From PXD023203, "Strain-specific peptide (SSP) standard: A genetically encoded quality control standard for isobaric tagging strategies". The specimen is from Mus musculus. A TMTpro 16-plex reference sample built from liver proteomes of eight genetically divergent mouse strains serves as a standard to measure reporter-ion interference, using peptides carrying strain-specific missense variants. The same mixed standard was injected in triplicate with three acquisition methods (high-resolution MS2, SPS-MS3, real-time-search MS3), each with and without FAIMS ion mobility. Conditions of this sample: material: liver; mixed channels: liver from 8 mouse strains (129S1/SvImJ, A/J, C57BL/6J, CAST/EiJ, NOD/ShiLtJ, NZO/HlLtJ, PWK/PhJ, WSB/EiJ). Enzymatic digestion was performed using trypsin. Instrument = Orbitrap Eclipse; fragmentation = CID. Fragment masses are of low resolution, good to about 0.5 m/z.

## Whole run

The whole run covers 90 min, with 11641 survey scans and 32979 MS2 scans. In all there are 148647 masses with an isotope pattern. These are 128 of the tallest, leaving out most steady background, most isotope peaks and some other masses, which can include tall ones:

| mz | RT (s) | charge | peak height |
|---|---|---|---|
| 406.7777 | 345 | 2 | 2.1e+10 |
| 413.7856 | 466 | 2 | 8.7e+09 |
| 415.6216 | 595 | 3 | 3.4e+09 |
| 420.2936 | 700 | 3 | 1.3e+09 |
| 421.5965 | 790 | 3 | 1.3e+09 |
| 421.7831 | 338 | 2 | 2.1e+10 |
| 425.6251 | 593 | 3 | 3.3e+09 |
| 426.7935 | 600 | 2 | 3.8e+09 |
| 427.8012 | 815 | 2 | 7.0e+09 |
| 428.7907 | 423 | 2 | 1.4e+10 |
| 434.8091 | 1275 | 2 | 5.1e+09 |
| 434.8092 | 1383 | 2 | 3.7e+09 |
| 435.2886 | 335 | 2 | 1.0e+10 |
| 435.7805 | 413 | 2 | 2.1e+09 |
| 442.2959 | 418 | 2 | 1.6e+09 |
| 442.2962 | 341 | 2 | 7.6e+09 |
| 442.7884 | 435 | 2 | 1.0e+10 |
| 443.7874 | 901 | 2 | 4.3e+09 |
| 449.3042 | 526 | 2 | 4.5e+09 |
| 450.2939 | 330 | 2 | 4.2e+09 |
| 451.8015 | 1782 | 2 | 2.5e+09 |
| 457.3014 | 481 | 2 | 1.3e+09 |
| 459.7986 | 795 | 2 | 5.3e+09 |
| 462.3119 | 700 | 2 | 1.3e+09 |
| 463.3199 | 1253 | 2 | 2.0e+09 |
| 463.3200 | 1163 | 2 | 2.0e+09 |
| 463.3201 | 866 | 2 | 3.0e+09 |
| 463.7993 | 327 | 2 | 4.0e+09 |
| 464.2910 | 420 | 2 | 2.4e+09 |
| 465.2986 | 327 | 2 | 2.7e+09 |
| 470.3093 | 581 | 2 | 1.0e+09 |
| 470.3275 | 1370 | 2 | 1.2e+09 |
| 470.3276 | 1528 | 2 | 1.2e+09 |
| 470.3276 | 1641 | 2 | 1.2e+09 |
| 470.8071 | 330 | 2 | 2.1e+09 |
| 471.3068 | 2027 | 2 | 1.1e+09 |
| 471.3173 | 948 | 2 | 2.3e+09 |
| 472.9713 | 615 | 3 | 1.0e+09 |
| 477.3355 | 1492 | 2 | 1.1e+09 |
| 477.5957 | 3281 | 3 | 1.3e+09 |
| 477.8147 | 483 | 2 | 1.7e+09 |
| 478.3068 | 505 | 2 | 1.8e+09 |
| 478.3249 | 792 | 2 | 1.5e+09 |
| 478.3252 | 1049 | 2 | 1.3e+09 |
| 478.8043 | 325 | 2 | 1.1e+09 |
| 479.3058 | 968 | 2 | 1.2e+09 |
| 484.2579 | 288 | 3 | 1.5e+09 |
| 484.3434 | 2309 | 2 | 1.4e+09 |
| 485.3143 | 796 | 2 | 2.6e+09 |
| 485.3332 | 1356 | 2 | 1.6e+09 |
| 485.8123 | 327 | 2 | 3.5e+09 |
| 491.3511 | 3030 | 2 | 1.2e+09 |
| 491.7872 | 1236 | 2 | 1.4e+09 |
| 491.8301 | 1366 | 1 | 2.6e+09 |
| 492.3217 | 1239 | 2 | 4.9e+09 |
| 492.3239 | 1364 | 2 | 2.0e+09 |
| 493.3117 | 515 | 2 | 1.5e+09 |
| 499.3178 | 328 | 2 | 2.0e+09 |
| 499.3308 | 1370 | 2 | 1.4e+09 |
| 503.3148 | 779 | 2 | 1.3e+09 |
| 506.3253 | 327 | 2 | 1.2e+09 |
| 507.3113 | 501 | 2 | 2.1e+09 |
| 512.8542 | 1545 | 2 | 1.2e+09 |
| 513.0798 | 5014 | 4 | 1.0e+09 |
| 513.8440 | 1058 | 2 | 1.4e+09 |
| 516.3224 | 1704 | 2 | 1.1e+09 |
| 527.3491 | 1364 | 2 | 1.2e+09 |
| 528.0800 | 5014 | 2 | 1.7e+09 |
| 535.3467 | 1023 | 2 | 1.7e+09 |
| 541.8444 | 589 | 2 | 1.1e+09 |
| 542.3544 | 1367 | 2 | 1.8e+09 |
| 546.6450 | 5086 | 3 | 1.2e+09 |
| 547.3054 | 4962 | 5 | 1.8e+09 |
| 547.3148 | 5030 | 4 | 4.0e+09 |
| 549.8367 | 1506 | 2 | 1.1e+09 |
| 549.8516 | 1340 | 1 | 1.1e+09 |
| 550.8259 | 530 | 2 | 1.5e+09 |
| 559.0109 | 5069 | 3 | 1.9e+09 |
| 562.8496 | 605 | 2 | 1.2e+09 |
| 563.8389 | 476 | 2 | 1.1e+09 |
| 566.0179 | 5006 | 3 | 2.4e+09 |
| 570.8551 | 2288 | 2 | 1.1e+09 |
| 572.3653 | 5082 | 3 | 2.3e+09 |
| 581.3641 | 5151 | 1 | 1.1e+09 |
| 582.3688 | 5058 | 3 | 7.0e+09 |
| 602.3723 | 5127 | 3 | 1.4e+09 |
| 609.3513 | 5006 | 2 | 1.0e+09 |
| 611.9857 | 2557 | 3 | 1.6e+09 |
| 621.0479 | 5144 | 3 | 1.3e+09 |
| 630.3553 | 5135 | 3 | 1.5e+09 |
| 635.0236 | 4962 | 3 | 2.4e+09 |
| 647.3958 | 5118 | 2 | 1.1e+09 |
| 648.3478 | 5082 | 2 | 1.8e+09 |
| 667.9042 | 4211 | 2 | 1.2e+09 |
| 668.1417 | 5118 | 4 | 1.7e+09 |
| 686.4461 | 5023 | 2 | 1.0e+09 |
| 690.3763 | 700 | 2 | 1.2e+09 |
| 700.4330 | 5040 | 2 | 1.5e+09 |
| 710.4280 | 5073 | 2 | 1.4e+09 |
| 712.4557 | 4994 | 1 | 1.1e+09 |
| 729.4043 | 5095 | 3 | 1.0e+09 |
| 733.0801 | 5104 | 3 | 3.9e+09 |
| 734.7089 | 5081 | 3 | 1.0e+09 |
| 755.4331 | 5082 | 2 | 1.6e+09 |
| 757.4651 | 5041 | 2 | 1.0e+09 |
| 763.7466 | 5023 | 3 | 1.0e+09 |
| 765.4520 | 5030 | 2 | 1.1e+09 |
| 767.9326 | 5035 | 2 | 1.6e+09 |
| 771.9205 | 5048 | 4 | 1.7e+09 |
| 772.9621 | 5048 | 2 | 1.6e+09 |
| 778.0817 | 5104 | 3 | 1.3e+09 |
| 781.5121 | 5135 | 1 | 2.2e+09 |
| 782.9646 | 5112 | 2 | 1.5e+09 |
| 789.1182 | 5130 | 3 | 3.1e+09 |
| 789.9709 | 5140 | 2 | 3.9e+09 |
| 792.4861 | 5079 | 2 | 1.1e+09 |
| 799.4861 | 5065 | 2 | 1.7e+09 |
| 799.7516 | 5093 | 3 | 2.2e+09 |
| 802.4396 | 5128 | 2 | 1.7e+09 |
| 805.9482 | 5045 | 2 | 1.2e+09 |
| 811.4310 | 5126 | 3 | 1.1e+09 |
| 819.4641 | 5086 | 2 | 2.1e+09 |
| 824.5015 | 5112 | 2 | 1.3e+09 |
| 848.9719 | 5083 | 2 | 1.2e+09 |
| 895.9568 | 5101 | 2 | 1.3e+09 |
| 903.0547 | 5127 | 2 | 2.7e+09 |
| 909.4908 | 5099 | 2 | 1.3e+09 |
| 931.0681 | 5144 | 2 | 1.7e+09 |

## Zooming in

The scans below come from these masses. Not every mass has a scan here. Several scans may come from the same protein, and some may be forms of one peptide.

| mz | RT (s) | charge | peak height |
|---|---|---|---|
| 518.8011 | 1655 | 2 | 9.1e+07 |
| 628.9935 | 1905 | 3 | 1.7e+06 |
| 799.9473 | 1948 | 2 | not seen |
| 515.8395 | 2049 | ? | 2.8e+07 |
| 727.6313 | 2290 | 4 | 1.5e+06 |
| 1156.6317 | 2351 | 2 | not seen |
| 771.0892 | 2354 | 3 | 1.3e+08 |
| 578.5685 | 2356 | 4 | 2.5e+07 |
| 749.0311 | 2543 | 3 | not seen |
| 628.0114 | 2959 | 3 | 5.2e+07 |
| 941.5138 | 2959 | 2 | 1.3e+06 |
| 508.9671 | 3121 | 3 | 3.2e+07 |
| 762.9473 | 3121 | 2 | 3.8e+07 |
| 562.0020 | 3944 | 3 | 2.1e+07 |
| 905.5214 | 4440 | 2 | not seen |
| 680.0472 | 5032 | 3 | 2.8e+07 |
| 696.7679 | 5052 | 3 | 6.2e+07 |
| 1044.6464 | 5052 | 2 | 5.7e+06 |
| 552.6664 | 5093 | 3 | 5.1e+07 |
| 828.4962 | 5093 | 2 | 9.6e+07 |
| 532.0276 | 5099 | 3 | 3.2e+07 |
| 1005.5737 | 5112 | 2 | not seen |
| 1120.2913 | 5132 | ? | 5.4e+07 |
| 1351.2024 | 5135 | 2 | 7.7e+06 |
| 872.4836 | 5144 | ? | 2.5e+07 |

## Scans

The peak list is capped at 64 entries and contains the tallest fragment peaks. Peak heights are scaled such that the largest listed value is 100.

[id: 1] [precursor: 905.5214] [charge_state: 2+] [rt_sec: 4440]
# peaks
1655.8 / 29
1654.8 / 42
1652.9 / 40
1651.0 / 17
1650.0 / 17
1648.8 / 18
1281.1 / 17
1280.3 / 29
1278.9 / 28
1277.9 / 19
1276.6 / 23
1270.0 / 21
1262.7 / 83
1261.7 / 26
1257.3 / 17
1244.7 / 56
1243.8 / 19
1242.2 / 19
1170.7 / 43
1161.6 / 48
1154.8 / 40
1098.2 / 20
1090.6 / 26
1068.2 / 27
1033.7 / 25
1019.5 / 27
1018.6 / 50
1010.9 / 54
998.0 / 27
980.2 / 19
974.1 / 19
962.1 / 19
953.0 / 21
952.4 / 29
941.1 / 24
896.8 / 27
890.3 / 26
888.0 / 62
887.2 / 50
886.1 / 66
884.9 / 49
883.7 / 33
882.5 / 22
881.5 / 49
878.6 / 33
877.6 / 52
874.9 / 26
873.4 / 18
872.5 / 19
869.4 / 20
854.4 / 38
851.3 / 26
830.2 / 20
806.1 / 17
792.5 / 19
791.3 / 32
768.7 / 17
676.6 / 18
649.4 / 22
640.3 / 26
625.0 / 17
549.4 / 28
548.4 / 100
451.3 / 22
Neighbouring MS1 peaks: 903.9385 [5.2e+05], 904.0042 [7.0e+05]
Top candidate: (+304.21)-FGMHLQAATPK(+304.21) picked at isotope +1
Confidence in the match: moderate, 65%
Close rivals: (+304.21)-FGMHLQ(+0.98)AATPK(+304.21) (very weak, 30%)
From: Ornithine transcarbamylase, mitochondrial (Otc, P11725)
Explained peaks (first sequence): 451.3 [y1] | 548.4 [y2] | 549.4 [y2 M+1] | 640.3 [b3] | 649.4 [y3] | 791.3 [y5] | 872.5 [b5-H2O] | 890.3 [b5] | 1018.6 [b6] | 1019.5 [b6 M+1] | 1243.8 [b9-H2O] | 1261.7 [b9]

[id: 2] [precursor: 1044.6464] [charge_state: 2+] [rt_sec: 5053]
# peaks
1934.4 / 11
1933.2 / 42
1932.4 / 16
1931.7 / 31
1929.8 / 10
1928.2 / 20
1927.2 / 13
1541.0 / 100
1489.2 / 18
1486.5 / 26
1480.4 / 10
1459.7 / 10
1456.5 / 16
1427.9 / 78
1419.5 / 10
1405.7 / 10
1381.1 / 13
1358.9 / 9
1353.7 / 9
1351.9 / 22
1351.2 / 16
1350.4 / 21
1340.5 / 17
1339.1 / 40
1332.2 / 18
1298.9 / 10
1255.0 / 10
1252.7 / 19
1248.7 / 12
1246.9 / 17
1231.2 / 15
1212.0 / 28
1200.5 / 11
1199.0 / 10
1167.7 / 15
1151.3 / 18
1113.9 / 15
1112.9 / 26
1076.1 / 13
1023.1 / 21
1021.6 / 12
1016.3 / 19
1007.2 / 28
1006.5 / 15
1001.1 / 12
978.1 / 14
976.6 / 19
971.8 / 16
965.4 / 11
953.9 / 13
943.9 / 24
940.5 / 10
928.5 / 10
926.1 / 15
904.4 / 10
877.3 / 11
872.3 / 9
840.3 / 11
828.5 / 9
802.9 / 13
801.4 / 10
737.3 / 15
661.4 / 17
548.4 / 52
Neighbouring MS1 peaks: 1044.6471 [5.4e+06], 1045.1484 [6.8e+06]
Top candidate: (+304.21)-K(+304.21)VEFVSELPK(+304.21)
Confidence in the match: very strong, 99%
From: Acyl-coenzyme A synthetase ACSM1, mitochondrial (Acsm1, Q91VA0)
Explained peaks: 548.4 [y2] | 661.4 [y3] | 737.3 [b1] | 877.3 [y5] | 965.4 [b3] | 976.6 [y6] | 1112.9 [b4] | 1113.9 [b4 M+1] | 1212.0 [b5] | 1252.7 [y8] | 1298.9 [b6] | 1351.9 [y9] | 1427.9 [b7] | 1541.0 [b8]

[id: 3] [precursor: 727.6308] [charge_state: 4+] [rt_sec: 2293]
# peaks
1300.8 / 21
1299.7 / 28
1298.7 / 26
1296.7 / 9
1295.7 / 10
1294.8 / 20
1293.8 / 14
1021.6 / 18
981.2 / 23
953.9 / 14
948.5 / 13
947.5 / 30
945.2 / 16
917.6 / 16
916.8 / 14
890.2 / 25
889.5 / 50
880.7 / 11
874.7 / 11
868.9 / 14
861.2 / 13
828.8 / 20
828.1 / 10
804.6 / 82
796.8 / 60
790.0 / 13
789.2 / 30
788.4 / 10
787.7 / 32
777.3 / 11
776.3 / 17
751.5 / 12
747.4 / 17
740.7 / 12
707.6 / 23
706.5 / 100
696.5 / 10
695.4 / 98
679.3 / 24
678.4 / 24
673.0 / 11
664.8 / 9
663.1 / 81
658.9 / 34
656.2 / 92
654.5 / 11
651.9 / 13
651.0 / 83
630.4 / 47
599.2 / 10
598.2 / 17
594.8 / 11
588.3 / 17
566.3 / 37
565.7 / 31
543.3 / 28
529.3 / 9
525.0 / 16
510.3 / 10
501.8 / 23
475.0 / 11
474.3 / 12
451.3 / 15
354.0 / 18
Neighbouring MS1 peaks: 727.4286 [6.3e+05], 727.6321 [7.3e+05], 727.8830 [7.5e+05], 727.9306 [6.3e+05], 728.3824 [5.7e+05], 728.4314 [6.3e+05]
Top candidate: (+304.21)-THYPAQQGEYQPQQPVYHK(+304.21)
Confidence in the match: very strong, 99%
From: BAG family molecular chaperone regulator 3 (Bag3, Q9JLV1)
Explained peaks: 354.0 [b3^2] | 451.3 [y1] | 474.3 [y5^2] | 501.8 [b6^2] | 543.3 [b2] | 566.3 [b7^2] | 588.3 [y2] | 651.0 [y8^2] | 658.9 [b9^2] | 678.4 [a3] | 706.5 [b3] | 707.6 [b3 M+1] | 740.7 [b10^2] | 751.5 [y3] | 789.2 [y17^3] | 796.8 [y10^2] | 804.6 [b11^2] | 861.2 [y11^2] | 874.7 [b5] | 889.5 [y12^2] | 947.5 [y5] | 948.5 [y5 M+1] | 953.9 [y13^2] | 981.2 [b14^2]

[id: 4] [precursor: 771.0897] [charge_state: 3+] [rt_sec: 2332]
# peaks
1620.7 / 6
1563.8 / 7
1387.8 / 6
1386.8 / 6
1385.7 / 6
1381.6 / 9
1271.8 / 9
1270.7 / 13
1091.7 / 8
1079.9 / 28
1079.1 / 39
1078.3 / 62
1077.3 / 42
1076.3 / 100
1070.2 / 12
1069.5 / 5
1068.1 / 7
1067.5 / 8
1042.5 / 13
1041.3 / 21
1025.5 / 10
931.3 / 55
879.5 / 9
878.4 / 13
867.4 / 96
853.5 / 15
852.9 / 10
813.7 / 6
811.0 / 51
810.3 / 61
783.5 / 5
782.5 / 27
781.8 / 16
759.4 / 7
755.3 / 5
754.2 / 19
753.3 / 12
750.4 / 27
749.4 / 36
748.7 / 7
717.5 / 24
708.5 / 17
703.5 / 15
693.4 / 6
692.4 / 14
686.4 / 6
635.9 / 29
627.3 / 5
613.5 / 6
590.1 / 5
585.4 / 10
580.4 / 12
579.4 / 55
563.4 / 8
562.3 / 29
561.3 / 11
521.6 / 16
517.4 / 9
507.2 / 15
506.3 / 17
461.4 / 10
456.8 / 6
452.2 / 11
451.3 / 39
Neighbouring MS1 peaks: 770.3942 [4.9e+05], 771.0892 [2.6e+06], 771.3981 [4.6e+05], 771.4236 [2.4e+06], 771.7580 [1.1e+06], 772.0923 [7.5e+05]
Top candidate: (+304.21)-RPQPEEGATYEGIQK(+304.21)
Confidence in the match: very strong, 99%
From: Cytosolic 10-formyltetrahydrofolate dehydrogenase (Aldh1l1, Q8R0Y6)
Explained peaks: 451.3 [y1] | 452.2 [y1 M+1] | 456.8 [b5^2] | 461.4 [b1] | 521.6 [b6^2 or y6^2] | 561.3 [y2-H2O] | 562.3 [y2-NH3] | 563.4 [y2-NH3 M+1] | 579.4 [y2] | 580.4 [y2 M+1] | 585.4 [b8^2] | 635.9 [y9^2 or b9^2] | 686.4 [b3] | 692.4 [y3] | 693.4 [y3 M+1] | 708.5 [b10-H2O^2] | 717.5 [b10^2] | 749.4 [y4] | 781.8 [b11^2] | 810.3 [b12^2] | 867.4 [b13^2] | 878.4 [y5] | 879.5 [y5 M+1] | 931.3 [b14^2] | 1270.7 [y9 or b9]

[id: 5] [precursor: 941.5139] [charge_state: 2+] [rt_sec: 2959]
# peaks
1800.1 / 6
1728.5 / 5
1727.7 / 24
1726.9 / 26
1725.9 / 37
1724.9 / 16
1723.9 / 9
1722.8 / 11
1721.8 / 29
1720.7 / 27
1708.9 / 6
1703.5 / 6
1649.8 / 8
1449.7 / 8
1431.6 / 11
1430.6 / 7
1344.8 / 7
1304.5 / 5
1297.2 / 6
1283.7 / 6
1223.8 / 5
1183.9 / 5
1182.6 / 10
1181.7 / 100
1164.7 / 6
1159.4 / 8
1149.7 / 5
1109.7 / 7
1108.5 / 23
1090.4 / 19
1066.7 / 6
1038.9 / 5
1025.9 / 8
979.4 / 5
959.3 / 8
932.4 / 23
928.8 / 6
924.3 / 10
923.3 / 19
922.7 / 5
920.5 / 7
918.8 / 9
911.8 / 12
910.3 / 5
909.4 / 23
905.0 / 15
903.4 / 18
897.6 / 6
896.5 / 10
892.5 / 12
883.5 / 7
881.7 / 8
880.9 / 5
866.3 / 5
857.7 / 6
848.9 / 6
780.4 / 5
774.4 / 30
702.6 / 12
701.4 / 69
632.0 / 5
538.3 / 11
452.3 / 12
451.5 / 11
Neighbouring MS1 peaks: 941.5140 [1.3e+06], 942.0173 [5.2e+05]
Top candidate: (+304.21)-VRVDEYDYSK(+304.21)
Confidence in the match: very strong, 99%
From: Succinate dehydrogenase [ubiquinone] flavoprotein subunit, mitochondrial (Sdha, Q8K2B3)
Explained peaks: 452.3 [b5^2] | 538.3 [y2] | 701.4 [y3] | 774.4 [b4] | 903.4 [b5] | 932.4 [parent-H2O^2] | 979.4 [y5] | 1066.7 [b6] | 1090.4 [y6-H2O] | 1108.5 [y6] | 1109.7 [y6 M+1] | 1164.7 [b7-NH3] | 1181.7 [b7] | 1182.6 [b7 M+1] | 1304.5 [y8-H2O] | 1344.8 [b8] | 1431.6 [b9]

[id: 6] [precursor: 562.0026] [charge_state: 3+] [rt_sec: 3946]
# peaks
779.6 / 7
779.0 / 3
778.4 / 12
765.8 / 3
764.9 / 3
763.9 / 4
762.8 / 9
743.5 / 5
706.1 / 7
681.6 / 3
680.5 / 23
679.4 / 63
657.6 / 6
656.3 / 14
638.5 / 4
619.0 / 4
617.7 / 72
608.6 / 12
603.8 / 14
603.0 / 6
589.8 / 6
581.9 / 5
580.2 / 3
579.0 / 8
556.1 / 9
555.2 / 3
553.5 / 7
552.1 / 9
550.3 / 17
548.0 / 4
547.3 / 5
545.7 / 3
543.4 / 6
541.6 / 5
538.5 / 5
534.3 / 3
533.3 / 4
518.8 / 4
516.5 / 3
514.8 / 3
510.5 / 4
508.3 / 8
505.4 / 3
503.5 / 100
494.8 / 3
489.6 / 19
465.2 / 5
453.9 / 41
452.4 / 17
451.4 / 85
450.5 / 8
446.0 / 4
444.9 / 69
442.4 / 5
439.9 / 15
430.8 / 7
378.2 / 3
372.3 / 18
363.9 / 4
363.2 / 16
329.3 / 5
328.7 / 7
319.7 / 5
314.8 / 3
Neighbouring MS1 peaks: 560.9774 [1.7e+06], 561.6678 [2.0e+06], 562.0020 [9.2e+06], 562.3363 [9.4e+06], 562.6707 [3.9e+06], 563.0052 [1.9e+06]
Top candidate: (+304.21)-HTLSYVDIK(+304.21)
Confidence in the match: very strong, 99%
From: Succinate dehydrogenase [ubiquinone] flavoprotein subunit, mitochondrial (Sdha, Q8K2B3)
Explained peaks: 363.2 [b4-H2O^2] | 372.3 [b4^2] | 444.9 [b5-H2O^2] | 451.4 [y1] | 452.4 [y1 M+1] | 453.9 [b5^2] | 503.5 [b6^2] | 543.4 [b2] | 556.1 [parent-H2O^3] | 608.6 [b8-H2O^2] | 617.7 [b8^2] | 656.3 [b3] | 679.4 [y3] | 680.5 [y3 M+1] | 743.5 [b4] | 778.4 [y4]

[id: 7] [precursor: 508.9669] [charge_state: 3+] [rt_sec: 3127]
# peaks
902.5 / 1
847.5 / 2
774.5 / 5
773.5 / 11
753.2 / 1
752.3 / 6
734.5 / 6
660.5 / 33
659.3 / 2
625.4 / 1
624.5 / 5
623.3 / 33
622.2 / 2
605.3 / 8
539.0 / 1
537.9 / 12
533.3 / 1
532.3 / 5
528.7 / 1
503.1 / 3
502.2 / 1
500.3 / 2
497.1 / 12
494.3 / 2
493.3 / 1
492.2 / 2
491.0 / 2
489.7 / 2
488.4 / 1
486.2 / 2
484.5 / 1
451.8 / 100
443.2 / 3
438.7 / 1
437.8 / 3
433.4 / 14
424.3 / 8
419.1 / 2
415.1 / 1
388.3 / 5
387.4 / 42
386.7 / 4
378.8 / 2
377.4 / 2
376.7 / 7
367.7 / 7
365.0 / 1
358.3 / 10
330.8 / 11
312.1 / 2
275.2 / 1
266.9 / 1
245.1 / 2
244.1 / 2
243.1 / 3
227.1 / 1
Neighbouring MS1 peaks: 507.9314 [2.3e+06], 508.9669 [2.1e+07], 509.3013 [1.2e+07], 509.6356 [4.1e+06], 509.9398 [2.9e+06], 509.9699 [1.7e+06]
Top candidate: (+304.21)-NIQLEDGK(+304.21)
Confidence in the match: very strong, 99%
From: Cytosolic 10-formyltetrahydrofolate dehydrogenase (Aldh1l1, Q8R0Y6)
Explained peaks: 330.8 [b3^2] | 367.7 [y4-H2O^2] | 376.7 [y4^2] | 387.4 [b4^2] | 424.3 [y5-H2O^2] | 433.4 [y5^2 or y1-H2O] | 451.8 [b5^2] | 497.1 [y6^2] | 500.3 [b6-H2O^2] | 503.1 [parent-H2O^3] | 532.3 [b2] | 533.3 [b2 M+1] | 537.9 [b7^2] | 605.3 [y3-H2O] | 623.3 [y3] | 624.5 [y3 M+1] | 660.5 [b3] | 752.3 [y4] | 753.2 [y4 M+1] | 773.5 [b4] | 774.5 [b4 M+1]

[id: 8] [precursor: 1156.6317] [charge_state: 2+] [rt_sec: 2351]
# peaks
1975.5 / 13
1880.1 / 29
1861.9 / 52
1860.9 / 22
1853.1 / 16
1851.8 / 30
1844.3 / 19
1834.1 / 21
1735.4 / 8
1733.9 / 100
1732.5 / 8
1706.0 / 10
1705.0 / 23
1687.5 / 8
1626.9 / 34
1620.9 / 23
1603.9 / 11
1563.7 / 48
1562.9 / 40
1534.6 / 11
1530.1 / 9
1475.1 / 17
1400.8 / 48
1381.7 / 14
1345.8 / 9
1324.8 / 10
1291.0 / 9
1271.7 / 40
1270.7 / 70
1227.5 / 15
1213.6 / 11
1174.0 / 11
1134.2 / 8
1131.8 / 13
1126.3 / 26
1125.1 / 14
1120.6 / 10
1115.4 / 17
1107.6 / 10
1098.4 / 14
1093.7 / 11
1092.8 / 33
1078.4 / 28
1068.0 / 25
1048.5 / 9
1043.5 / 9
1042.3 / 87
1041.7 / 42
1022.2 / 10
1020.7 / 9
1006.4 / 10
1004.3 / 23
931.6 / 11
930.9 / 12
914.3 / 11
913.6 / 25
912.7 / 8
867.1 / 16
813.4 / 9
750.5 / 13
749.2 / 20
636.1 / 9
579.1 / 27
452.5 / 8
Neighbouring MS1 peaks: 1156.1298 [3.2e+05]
Top candidate: (+304.21)-RPQPEEGATYEGIQK(+304.21) picked at isotope +1
Confidence in the match: strong, 90%
Close rivals: (+304.21)-RPQPEEGATYEGIQ(+0.98)K(+304.21) (very weak, 5%)
From: Cytosolic 10-formyltetrahydrofolate dehydrogenase (Aldh1l1, Q8R0Y6)
Explained peaks (first sequence): 636.1 [y9^2 or b9^2] | 813.4 [y12^2] | 867.1 [b13^2] | 912.7 [b5] | 1041.7 [y6 or b6] | 1213.6 [y8] | 1270.7 [y9] | 1271.7 [y9 M+1] | 1381.7 [y10-H2O] | 1562.9 [b11] | 1860.9 [b14]

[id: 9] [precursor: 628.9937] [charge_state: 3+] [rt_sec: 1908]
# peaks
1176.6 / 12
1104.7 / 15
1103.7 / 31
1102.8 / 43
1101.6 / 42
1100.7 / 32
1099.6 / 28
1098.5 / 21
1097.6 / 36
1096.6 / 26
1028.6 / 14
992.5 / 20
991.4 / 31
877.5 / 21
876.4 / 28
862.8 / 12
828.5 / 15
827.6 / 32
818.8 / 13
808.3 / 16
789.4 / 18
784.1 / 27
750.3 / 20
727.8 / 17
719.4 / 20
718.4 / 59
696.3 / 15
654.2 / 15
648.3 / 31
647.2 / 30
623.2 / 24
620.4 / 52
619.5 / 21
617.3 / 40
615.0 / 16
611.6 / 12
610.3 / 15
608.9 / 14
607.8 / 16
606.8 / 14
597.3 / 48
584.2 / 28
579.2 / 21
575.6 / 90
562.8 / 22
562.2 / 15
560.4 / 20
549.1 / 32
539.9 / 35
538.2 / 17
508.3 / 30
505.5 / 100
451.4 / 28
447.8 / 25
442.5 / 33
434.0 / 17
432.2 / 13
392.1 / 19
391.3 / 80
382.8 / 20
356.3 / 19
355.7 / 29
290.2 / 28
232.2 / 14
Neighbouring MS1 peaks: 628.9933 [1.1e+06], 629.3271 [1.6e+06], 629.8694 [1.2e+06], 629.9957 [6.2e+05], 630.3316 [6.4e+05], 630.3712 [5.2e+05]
Top candidate: (+304.21)-HHMALDSAASQLSGR
Confidence in the match: very strong, 99%
From: Receptor expression-enhancing protein 6 (Reep6, Q9JM62)
Explained peaks: 232.2 [y2] | 290.2 [b2^2] | 355.7 [b3^2] | 391.3 [b4^2] | 432.2 [y4] | 447.8 [b5^2] | 505.5 [b6^2] | 539.9 [b7-H2O^2] | 549.1 [b7^2] | 560.4 [y5] | 579.2 [b2] | 584.2 [b8^2] | 623.2 [parent-H2O^3] | 647.2 [y6] | 654.2 [y13^2 or b10-H2O^2] | 718.4 [y7] | 719.4 [y7 M+1] | 727.8 [b11^2] | 784.1 [b12^2] | 789.4 [y8] | 827.6 [b13^2] | 876.4 [y9 or b5-H2O] | 991.4 [y10] | 992.5 [y10 M+1] | 1096.6 [b7]

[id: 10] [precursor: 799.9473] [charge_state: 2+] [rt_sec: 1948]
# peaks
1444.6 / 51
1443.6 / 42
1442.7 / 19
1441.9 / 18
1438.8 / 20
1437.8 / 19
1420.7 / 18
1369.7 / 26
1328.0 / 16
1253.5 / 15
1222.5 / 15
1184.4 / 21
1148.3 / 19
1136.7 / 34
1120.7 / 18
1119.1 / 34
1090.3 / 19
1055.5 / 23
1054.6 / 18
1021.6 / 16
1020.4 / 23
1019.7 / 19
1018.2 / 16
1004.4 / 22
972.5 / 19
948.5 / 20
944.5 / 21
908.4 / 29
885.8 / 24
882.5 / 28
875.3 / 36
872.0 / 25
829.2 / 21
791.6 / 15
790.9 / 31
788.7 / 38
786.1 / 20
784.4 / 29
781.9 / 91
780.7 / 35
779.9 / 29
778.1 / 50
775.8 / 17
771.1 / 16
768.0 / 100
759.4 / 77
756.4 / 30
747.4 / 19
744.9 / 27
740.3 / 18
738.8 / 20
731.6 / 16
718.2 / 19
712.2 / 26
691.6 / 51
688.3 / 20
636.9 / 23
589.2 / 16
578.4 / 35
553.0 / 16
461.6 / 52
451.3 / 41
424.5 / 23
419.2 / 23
Top candidate: (+304.21)-ASDIPSSDAK(+304.21)
Confidence in the match: very strong, 98%
From: Ankycorbin (Rai14, Q9EP71)
Explained peaks: 451.3 [y1] | 578.4 [b3] | 691.6 [b4] | 788.7 [b5] | 790.9 [parent-H2O^2] | 908.4 [y6] | 944.5 [b7-H2O] | 1136.7 [y8]

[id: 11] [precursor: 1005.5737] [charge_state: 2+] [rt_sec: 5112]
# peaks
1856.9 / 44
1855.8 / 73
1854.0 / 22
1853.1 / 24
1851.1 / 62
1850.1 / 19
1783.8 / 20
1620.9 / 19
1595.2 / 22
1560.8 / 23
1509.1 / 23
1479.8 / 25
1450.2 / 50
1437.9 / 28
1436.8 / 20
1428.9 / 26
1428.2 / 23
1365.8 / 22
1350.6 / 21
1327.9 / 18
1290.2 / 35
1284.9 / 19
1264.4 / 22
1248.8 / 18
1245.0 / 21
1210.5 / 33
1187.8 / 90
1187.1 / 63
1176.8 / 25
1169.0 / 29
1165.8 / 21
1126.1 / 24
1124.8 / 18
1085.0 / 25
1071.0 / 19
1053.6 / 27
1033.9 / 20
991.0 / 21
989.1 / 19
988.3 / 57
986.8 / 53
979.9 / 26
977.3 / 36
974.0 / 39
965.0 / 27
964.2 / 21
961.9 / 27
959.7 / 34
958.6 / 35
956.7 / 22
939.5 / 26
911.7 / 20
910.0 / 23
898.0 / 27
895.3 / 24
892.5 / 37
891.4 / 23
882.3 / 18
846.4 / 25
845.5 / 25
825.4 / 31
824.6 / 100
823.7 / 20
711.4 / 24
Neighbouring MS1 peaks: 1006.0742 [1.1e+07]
Top candidate: (+304.21)-NLNQALLDLHALGSAR
Confidence in the match: strong, 90%
From: Ferritin light chain 1 (Ftl1, P29391)
Explained peaks: 711.4 [y7] | 824.6 [y8] | 825.4 [y8 M+1] | 845.5 [b5] | 939.5 [y9] | 958.6 [b6] | 1053.6 [b7-H2O] | 1165.8 [y11] | 1436.8 [b10] | 1620.9 [b12]

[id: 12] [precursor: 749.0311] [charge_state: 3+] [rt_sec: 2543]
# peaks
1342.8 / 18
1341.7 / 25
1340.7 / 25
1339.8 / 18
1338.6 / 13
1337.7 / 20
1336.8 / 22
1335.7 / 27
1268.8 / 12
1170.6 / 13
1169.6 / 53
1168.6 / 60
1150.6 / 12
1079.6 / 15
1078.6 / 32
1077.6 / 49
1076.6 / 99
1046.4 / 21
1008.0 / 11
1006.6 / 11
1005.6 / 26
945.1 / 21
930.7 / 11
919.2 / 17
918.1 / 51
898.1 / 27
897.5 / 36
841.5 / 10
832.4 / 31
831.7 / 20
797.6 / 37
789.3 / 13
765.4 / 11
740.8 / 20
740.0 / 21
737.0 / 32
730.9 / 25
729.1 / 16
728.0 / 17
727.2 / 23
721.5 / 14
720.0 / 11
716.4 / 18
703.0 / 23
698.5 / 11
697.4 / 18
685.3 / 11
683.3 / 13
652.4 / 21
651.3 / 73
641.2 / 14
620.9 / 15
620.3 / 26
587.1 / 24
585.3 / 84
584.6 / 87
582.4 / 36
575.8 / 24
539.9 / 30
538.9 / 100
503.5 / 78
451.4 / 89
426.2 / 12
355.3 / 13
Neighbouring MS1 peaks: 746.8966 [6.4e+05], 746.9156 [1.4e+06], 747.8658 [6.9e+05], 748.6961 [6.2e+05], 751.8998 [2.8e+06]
Top candidate: (+304.21)-SQMPQEAPDDSGDMK(+304.21) picked at isotope +1
Confidence in the match: very strong, 99%
From: Ankycorbin (Rai14, Q9EP71)
Explained peaks: 451.4 [y1] | 538.9 [b7^2] | 582.4 [y2] | 584.6 [y8^2] | 620.3 [y9^2] | 651.3 [b3] | 652.4 [b3 M+1] | 697.4 [y3] | 698.5 [y3 M+1] | 737.0 [b11-H2O^2] | 740.0 [y11-H2O^2] | 765.4 [b12-H2O^2] | 797.6 [y12^2] | 841.5 [y5] | 897.5 [b14^2] | 1005.6 [b6] | 1006.6 [b6 M+1] | 1076.6 [b7] | 1077.6 [b7 M+1] | 1150.6 [y8-H2O] | 1168.6 [y8] | 1169.6 [y8 M+1]

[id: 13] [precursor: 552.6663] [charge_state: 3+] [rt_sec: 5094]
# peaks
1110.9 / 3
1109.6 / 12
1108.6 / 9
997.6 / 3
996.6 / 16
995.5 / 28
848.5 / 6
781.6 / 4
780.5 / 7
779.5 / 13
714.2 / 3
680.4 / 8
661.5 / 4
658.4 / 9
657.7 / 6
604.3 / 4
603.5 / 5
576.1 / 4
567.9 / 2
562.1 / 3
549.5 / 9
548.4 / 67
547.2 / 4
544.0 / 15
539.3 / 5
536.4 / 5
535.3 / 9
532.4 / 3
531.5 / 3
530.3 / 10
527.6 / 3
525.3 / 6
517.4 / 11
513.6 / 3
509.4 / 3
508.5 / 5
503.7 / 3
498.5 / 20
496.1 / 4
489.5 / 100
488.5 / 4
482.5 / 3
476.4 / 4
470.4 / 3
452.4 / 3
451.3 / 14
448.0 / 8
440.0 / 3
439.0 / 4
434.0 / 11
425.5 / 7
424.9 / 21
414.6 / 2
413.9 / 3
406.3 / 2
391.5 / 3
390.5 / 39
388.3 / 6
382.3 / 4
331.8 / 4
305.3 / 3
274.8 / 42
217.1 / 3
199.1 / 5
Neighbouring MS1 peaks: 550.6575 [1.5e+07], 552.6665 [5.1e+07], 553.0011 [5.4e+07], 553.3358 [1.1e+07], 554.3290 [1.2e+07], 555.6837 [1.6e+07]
Relative to scan 2, the neutral mass is about 432.30 Da lighter. The peaks in common include that scan's y2 and y3. Moved by the same mass: that scan's b4 to 680.4 (b3 here), b5 to 779.5 (b4 here), b7 to 995.5 (b6 here), b8 to 1108.6 (b7 here).
Top candidate: (+304.21)-VEFVSELPK(+304.21)
Confidence in the match: very strong, 99%
From: Acyl-coenzyme A synthetase ACSM1, mitochondrial (Acsm1, Q91VA0)
Explained peaks: 274.8 [y2^2] | 390.5 [b4^2] | 424.9 [b5-H2O^2] | 434.0 [b5^2] | 451.3 [y1] | 452.4 [y1 M+1] | 498.5 [b6^2] | 530.3 [y2-H2O] | 531.5 [y2-H2O M+1] | 548.4 [y2] | 549.5 [y2 M+1] | 603.5 [b8^2] | 661.5 [y3] | 680.4 [b3] | 779.5 [b4] | 780.5 [b4 M+1] | 848.5 [b5-H2O] | 995.5 [b6] | 996.6 [b6 M+1] | 1108.6 [b7]

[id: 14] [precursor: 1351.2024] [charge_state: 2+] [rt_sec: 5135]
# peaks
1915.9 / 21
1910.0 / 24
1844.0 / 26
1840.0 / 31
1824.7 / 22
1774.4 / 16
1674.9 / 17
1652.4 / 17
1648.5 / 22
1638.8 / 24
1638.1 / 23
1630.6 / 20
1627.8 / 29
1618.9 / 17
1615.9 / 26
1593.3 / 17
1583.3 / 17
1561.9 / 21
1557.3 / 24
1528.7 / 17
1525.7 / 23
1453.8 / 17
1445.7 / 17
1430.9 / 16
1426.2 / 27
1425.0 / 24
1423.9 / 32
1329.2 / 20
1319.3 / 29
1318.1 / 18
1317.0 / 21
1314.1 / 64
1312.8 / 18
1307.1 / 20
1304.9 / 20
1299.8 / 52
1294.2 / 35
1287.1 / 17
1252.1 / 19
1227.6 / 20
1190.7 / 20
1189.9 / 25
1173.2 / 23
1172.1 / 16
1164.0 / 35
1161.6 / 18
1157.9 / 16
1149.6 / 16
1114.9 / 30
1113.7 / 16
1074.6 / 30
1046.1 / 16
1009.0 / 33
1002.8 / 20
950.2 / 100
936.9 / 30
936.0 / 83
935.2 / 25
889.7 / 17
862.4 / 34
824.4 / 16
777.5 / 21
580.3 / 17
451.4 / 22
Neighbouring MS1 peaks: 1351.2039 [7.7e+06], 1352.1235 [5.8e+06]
Top candidate: (+304.21)-GGNVLITDTWISMGQEDEK(+304.21)
Confidence in the match: strong, 90%
From: Ornithine transcarbamylase, mitochondrial (Otc, P11725)
Explained peaks: 451.4 [y1] | 580.3 [y2] | 824.4 [y4] | 1074.6 [b8] | 1227.6 [y8] | 1561.9 [b12] | 1627.8 [y11] | 1674.9 [b13-H2O] | 1844.0 [y13]

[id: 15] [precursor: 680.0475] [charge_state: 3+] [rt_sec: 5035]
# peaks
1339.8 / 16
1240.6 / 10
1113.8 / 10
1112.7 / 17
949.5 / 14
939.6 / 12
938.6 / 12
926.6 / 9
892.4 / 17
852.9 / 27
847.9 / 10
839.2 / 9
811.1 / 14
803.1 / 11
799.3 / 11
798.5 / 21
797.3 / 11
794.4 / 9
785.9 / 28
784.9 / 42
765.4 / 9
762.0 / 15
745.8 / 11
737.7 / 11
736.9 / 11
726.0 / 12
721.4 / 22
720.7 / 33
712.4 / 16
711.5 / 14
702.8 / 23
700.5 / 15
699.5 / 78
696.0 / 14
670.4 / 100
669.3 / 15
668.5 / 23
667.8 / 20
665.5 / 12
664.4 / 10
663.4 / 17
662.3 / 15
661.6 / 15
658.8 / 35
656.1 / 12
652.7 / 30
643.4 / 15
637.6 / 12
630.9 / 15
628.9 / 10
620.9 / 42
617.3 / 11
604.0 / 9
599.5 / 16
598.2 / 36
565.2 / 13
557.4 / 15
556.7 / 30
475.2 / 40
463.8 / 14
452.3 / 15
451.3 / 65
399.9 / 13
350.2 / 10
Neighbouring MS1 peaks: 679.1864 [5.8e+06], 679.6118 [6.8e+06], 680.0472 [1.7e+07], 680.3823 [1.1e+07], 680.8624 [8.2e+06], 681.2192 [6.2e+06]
Top candidate: (+304.21)-LQAFQGYQVTM(+15.99)K(+304.21)
Confidence in the match: very strong, 99%
From: Ornithine transcarbamylase, mitochondrial (Otc, P11725)
Explained peaks: 350.2 [y3^2] | 399.9 [y4^2] | 451.3 [y1] | 452.3 [y1 M+1] | 463.8 [y5^2] | 475.2 [b6^2] | 556.7 [b7^2] | 598.2 [y2] | 617.3 [b3] | 620.9 [b8^2] | 661.6 [b9-H2O^2] | 670.4 [b9^2] | 699.5 [y3] | 700.5 [y3 M+1] | 711.5 [y9^2] | 720.7 [b10^2] | 794.4 [b11^2] | 798.5 [y4] | 799.3 [y4 M+1] | 811.1 [y11^2] | 892.4 [b5] | 926.6 [y5] | 949.5 [b6] | 1112.7 [b7] | 1113.8 [b7 M+1] | 1240.6 [b8] | 1339.8 [b9]

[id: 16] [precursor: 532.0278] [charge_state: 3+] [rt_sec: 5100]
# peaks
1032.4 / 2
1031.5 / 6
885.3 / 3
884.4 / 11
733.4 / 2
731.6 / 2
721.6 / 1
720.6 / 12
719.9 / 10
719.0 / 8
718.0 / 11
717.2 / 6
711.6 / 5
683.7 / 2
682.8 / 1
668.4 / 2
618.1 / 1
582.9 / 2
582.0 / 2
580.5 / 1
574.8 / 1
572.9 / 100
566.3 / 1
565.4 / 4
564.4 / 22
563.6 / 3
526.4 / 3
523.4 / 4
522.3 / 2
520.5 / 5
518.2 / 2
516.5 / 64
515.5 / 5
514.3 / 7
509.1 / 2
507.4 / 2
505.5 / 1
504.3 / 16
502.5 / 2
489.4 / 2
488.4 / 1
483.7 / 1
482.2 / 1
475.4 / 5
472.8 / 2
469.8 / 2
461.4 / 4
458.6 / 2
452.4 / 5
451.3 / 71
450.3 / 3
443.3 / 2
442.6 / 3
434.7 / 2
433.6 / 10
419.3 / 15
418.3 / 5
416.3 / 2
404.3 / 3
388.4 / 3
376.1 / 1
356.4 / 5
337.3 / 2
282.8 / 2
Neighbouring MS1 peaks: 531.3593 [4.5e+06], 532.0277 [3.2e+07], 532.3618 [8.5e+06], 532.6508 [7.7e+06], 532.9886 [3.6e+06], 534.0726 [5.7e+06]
Top candidate: (+304.21)-VIRPLFLK(+304.21)
Confidence in the match: strong, 90%
From: Receptor expression-enhancing protein 6 (Reep6, Q9JM62)
Explained peaks: 282.8 [y2^2] | 356.4 [y3^2] | 404.3 [b1] | 433.6 [b5-H2O^2] | 442.6 [b5^2] | 451.3 [y1] | 452.4 [y1 M+1] | 461.4 [y5^2] | 564.4 [y2] | 565.4 [y2 M+1] | 711.6 [y3]

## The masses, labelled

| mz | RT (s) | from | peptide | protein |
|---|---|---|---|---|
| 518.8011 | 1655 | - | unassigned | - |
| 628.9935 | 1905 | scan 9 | (+304.21)-HHMALDSAASQLSGR | Reep6 |
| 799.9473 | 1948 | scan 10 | (+304.21)-ASDIPSSDAK(+304.21) | Rai14 |
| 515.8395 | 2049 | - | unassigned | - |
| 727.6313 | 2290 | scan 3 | (+304.21)-THYPAQQGEYQPQQPVYHK(+304.21) | Bag3 |
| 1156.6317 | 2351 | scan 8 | (+304.21)-RPQPEEGATYEGIQK(+304.21) picked at isotope +1 | Aldh1l1 |
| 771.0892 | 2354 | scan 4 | (+304.21)-RPQPEEGATYEGIQK(+304.21) | Aldh1l1 |
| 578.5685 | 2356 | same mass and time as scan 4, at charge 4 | (+304.21)-RPQPEEGATYEGIQK(+304.21) | Aldh1l1 |
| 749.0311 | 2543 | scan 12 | (+304.21)-SQMPQEAPDDSGDMK(+304.21) picked at isotope +1 | Rai14 |
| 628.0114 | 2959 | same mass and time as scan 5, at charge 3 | (+304.21)-VRVDEYDYSK(+304.21) | Sdha |
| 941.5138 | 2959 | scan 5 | (+304.21)-VRVDEYDYSK(+304.21) | Sdha |
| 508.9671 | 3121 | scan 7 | (+304.21)-NIQLEDGK(+304.21) | Aldh1l1 |
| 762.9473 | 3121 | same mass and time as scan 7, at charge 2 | (+304.21)-NIQLEDGK(+304.21) | Aldh1l1 |
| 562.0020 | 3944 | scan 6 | (+304.21)-HTLSYVDIK(+304.21) | Sdha |
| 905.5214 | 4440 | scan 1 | (+304.21)-FGMHLQAATPK(+304.21) picked at isotope +1 (uncertain) | Otc |
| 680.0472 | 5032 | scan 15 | (+304.21)-LQAFQGYQVTM(+15.99)K(+304.21) | Otc |
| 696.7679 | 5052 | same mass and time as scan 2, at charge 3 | (+304.21)-K(+304.21)VEFVSELPK(+304.21) | Acsm1 |
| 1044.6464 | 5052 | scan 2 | (+304.21)-K(+304.21)VEFVSELPK(+304.21) | Acsm1 |
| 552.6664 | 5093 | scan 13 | (+304.21)-VEFVSELPK(+304.21) | Acsm1 |
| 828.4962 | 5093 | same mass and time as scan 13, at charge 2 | (+304.21)-VEFVSELPK(+304.21) | Acsm1 |
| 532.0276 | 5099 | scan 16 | (+304.21)-VIRPLFLK(+304.21) | Reep6 |
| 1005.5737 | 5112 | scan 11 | (+304.21)-NLNQALLDLHALGSAR | Ftl1 |
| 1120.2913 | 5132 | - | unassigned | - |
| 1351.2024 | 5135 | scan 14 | (+304.21)-GGNVLITDTWISMGQEDEK(+304.21) | Otc |
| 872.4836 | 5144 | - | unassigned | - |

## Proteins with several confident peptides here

- Scans 1, 14 and 15: 3 peptides of Ornithine transcarbamylase, mitochondrial (Otc, P11725). These scans cover residues 211-221, 256-274 and 278-289 of its 354 residues.
- Scans 2 and 13: 2 peptides of Acyl-coenzyme A synthetase ACSM1, mitochondrial (Acsm1, Q91VA0). These scans cover residues 545-554 of its 573 residues.
- Scans 4, 7 and 8: 2 peptides of Cytosolic 10-formyltetrahydrofolate dehydrogenase (Aldh1l1, Q8R0Y6). These scans cover residues 191-205 and 291-298 of its 902 residues.
- Scans 5 and 6: 2 peptides of Succinate dehydrogenase [ubiquinone] flavoprotein subunit, mitochondrial (Sdha, Q8K2B3). These scans cover residues 599-608 and 625-633 of its 664 residues.
- Scans 9 and 16: 2 peptides of Receptor expression-enhancing protein 6 (Reep6, Q9JM62). These scans cover residues 139-161 of its 201 residues.
- Scans 10 and 12: 2 peptides of Ankycorbin (Rai14, Q9EP71). These scans cover residues 403-412 and 617-631 of its 979 residues.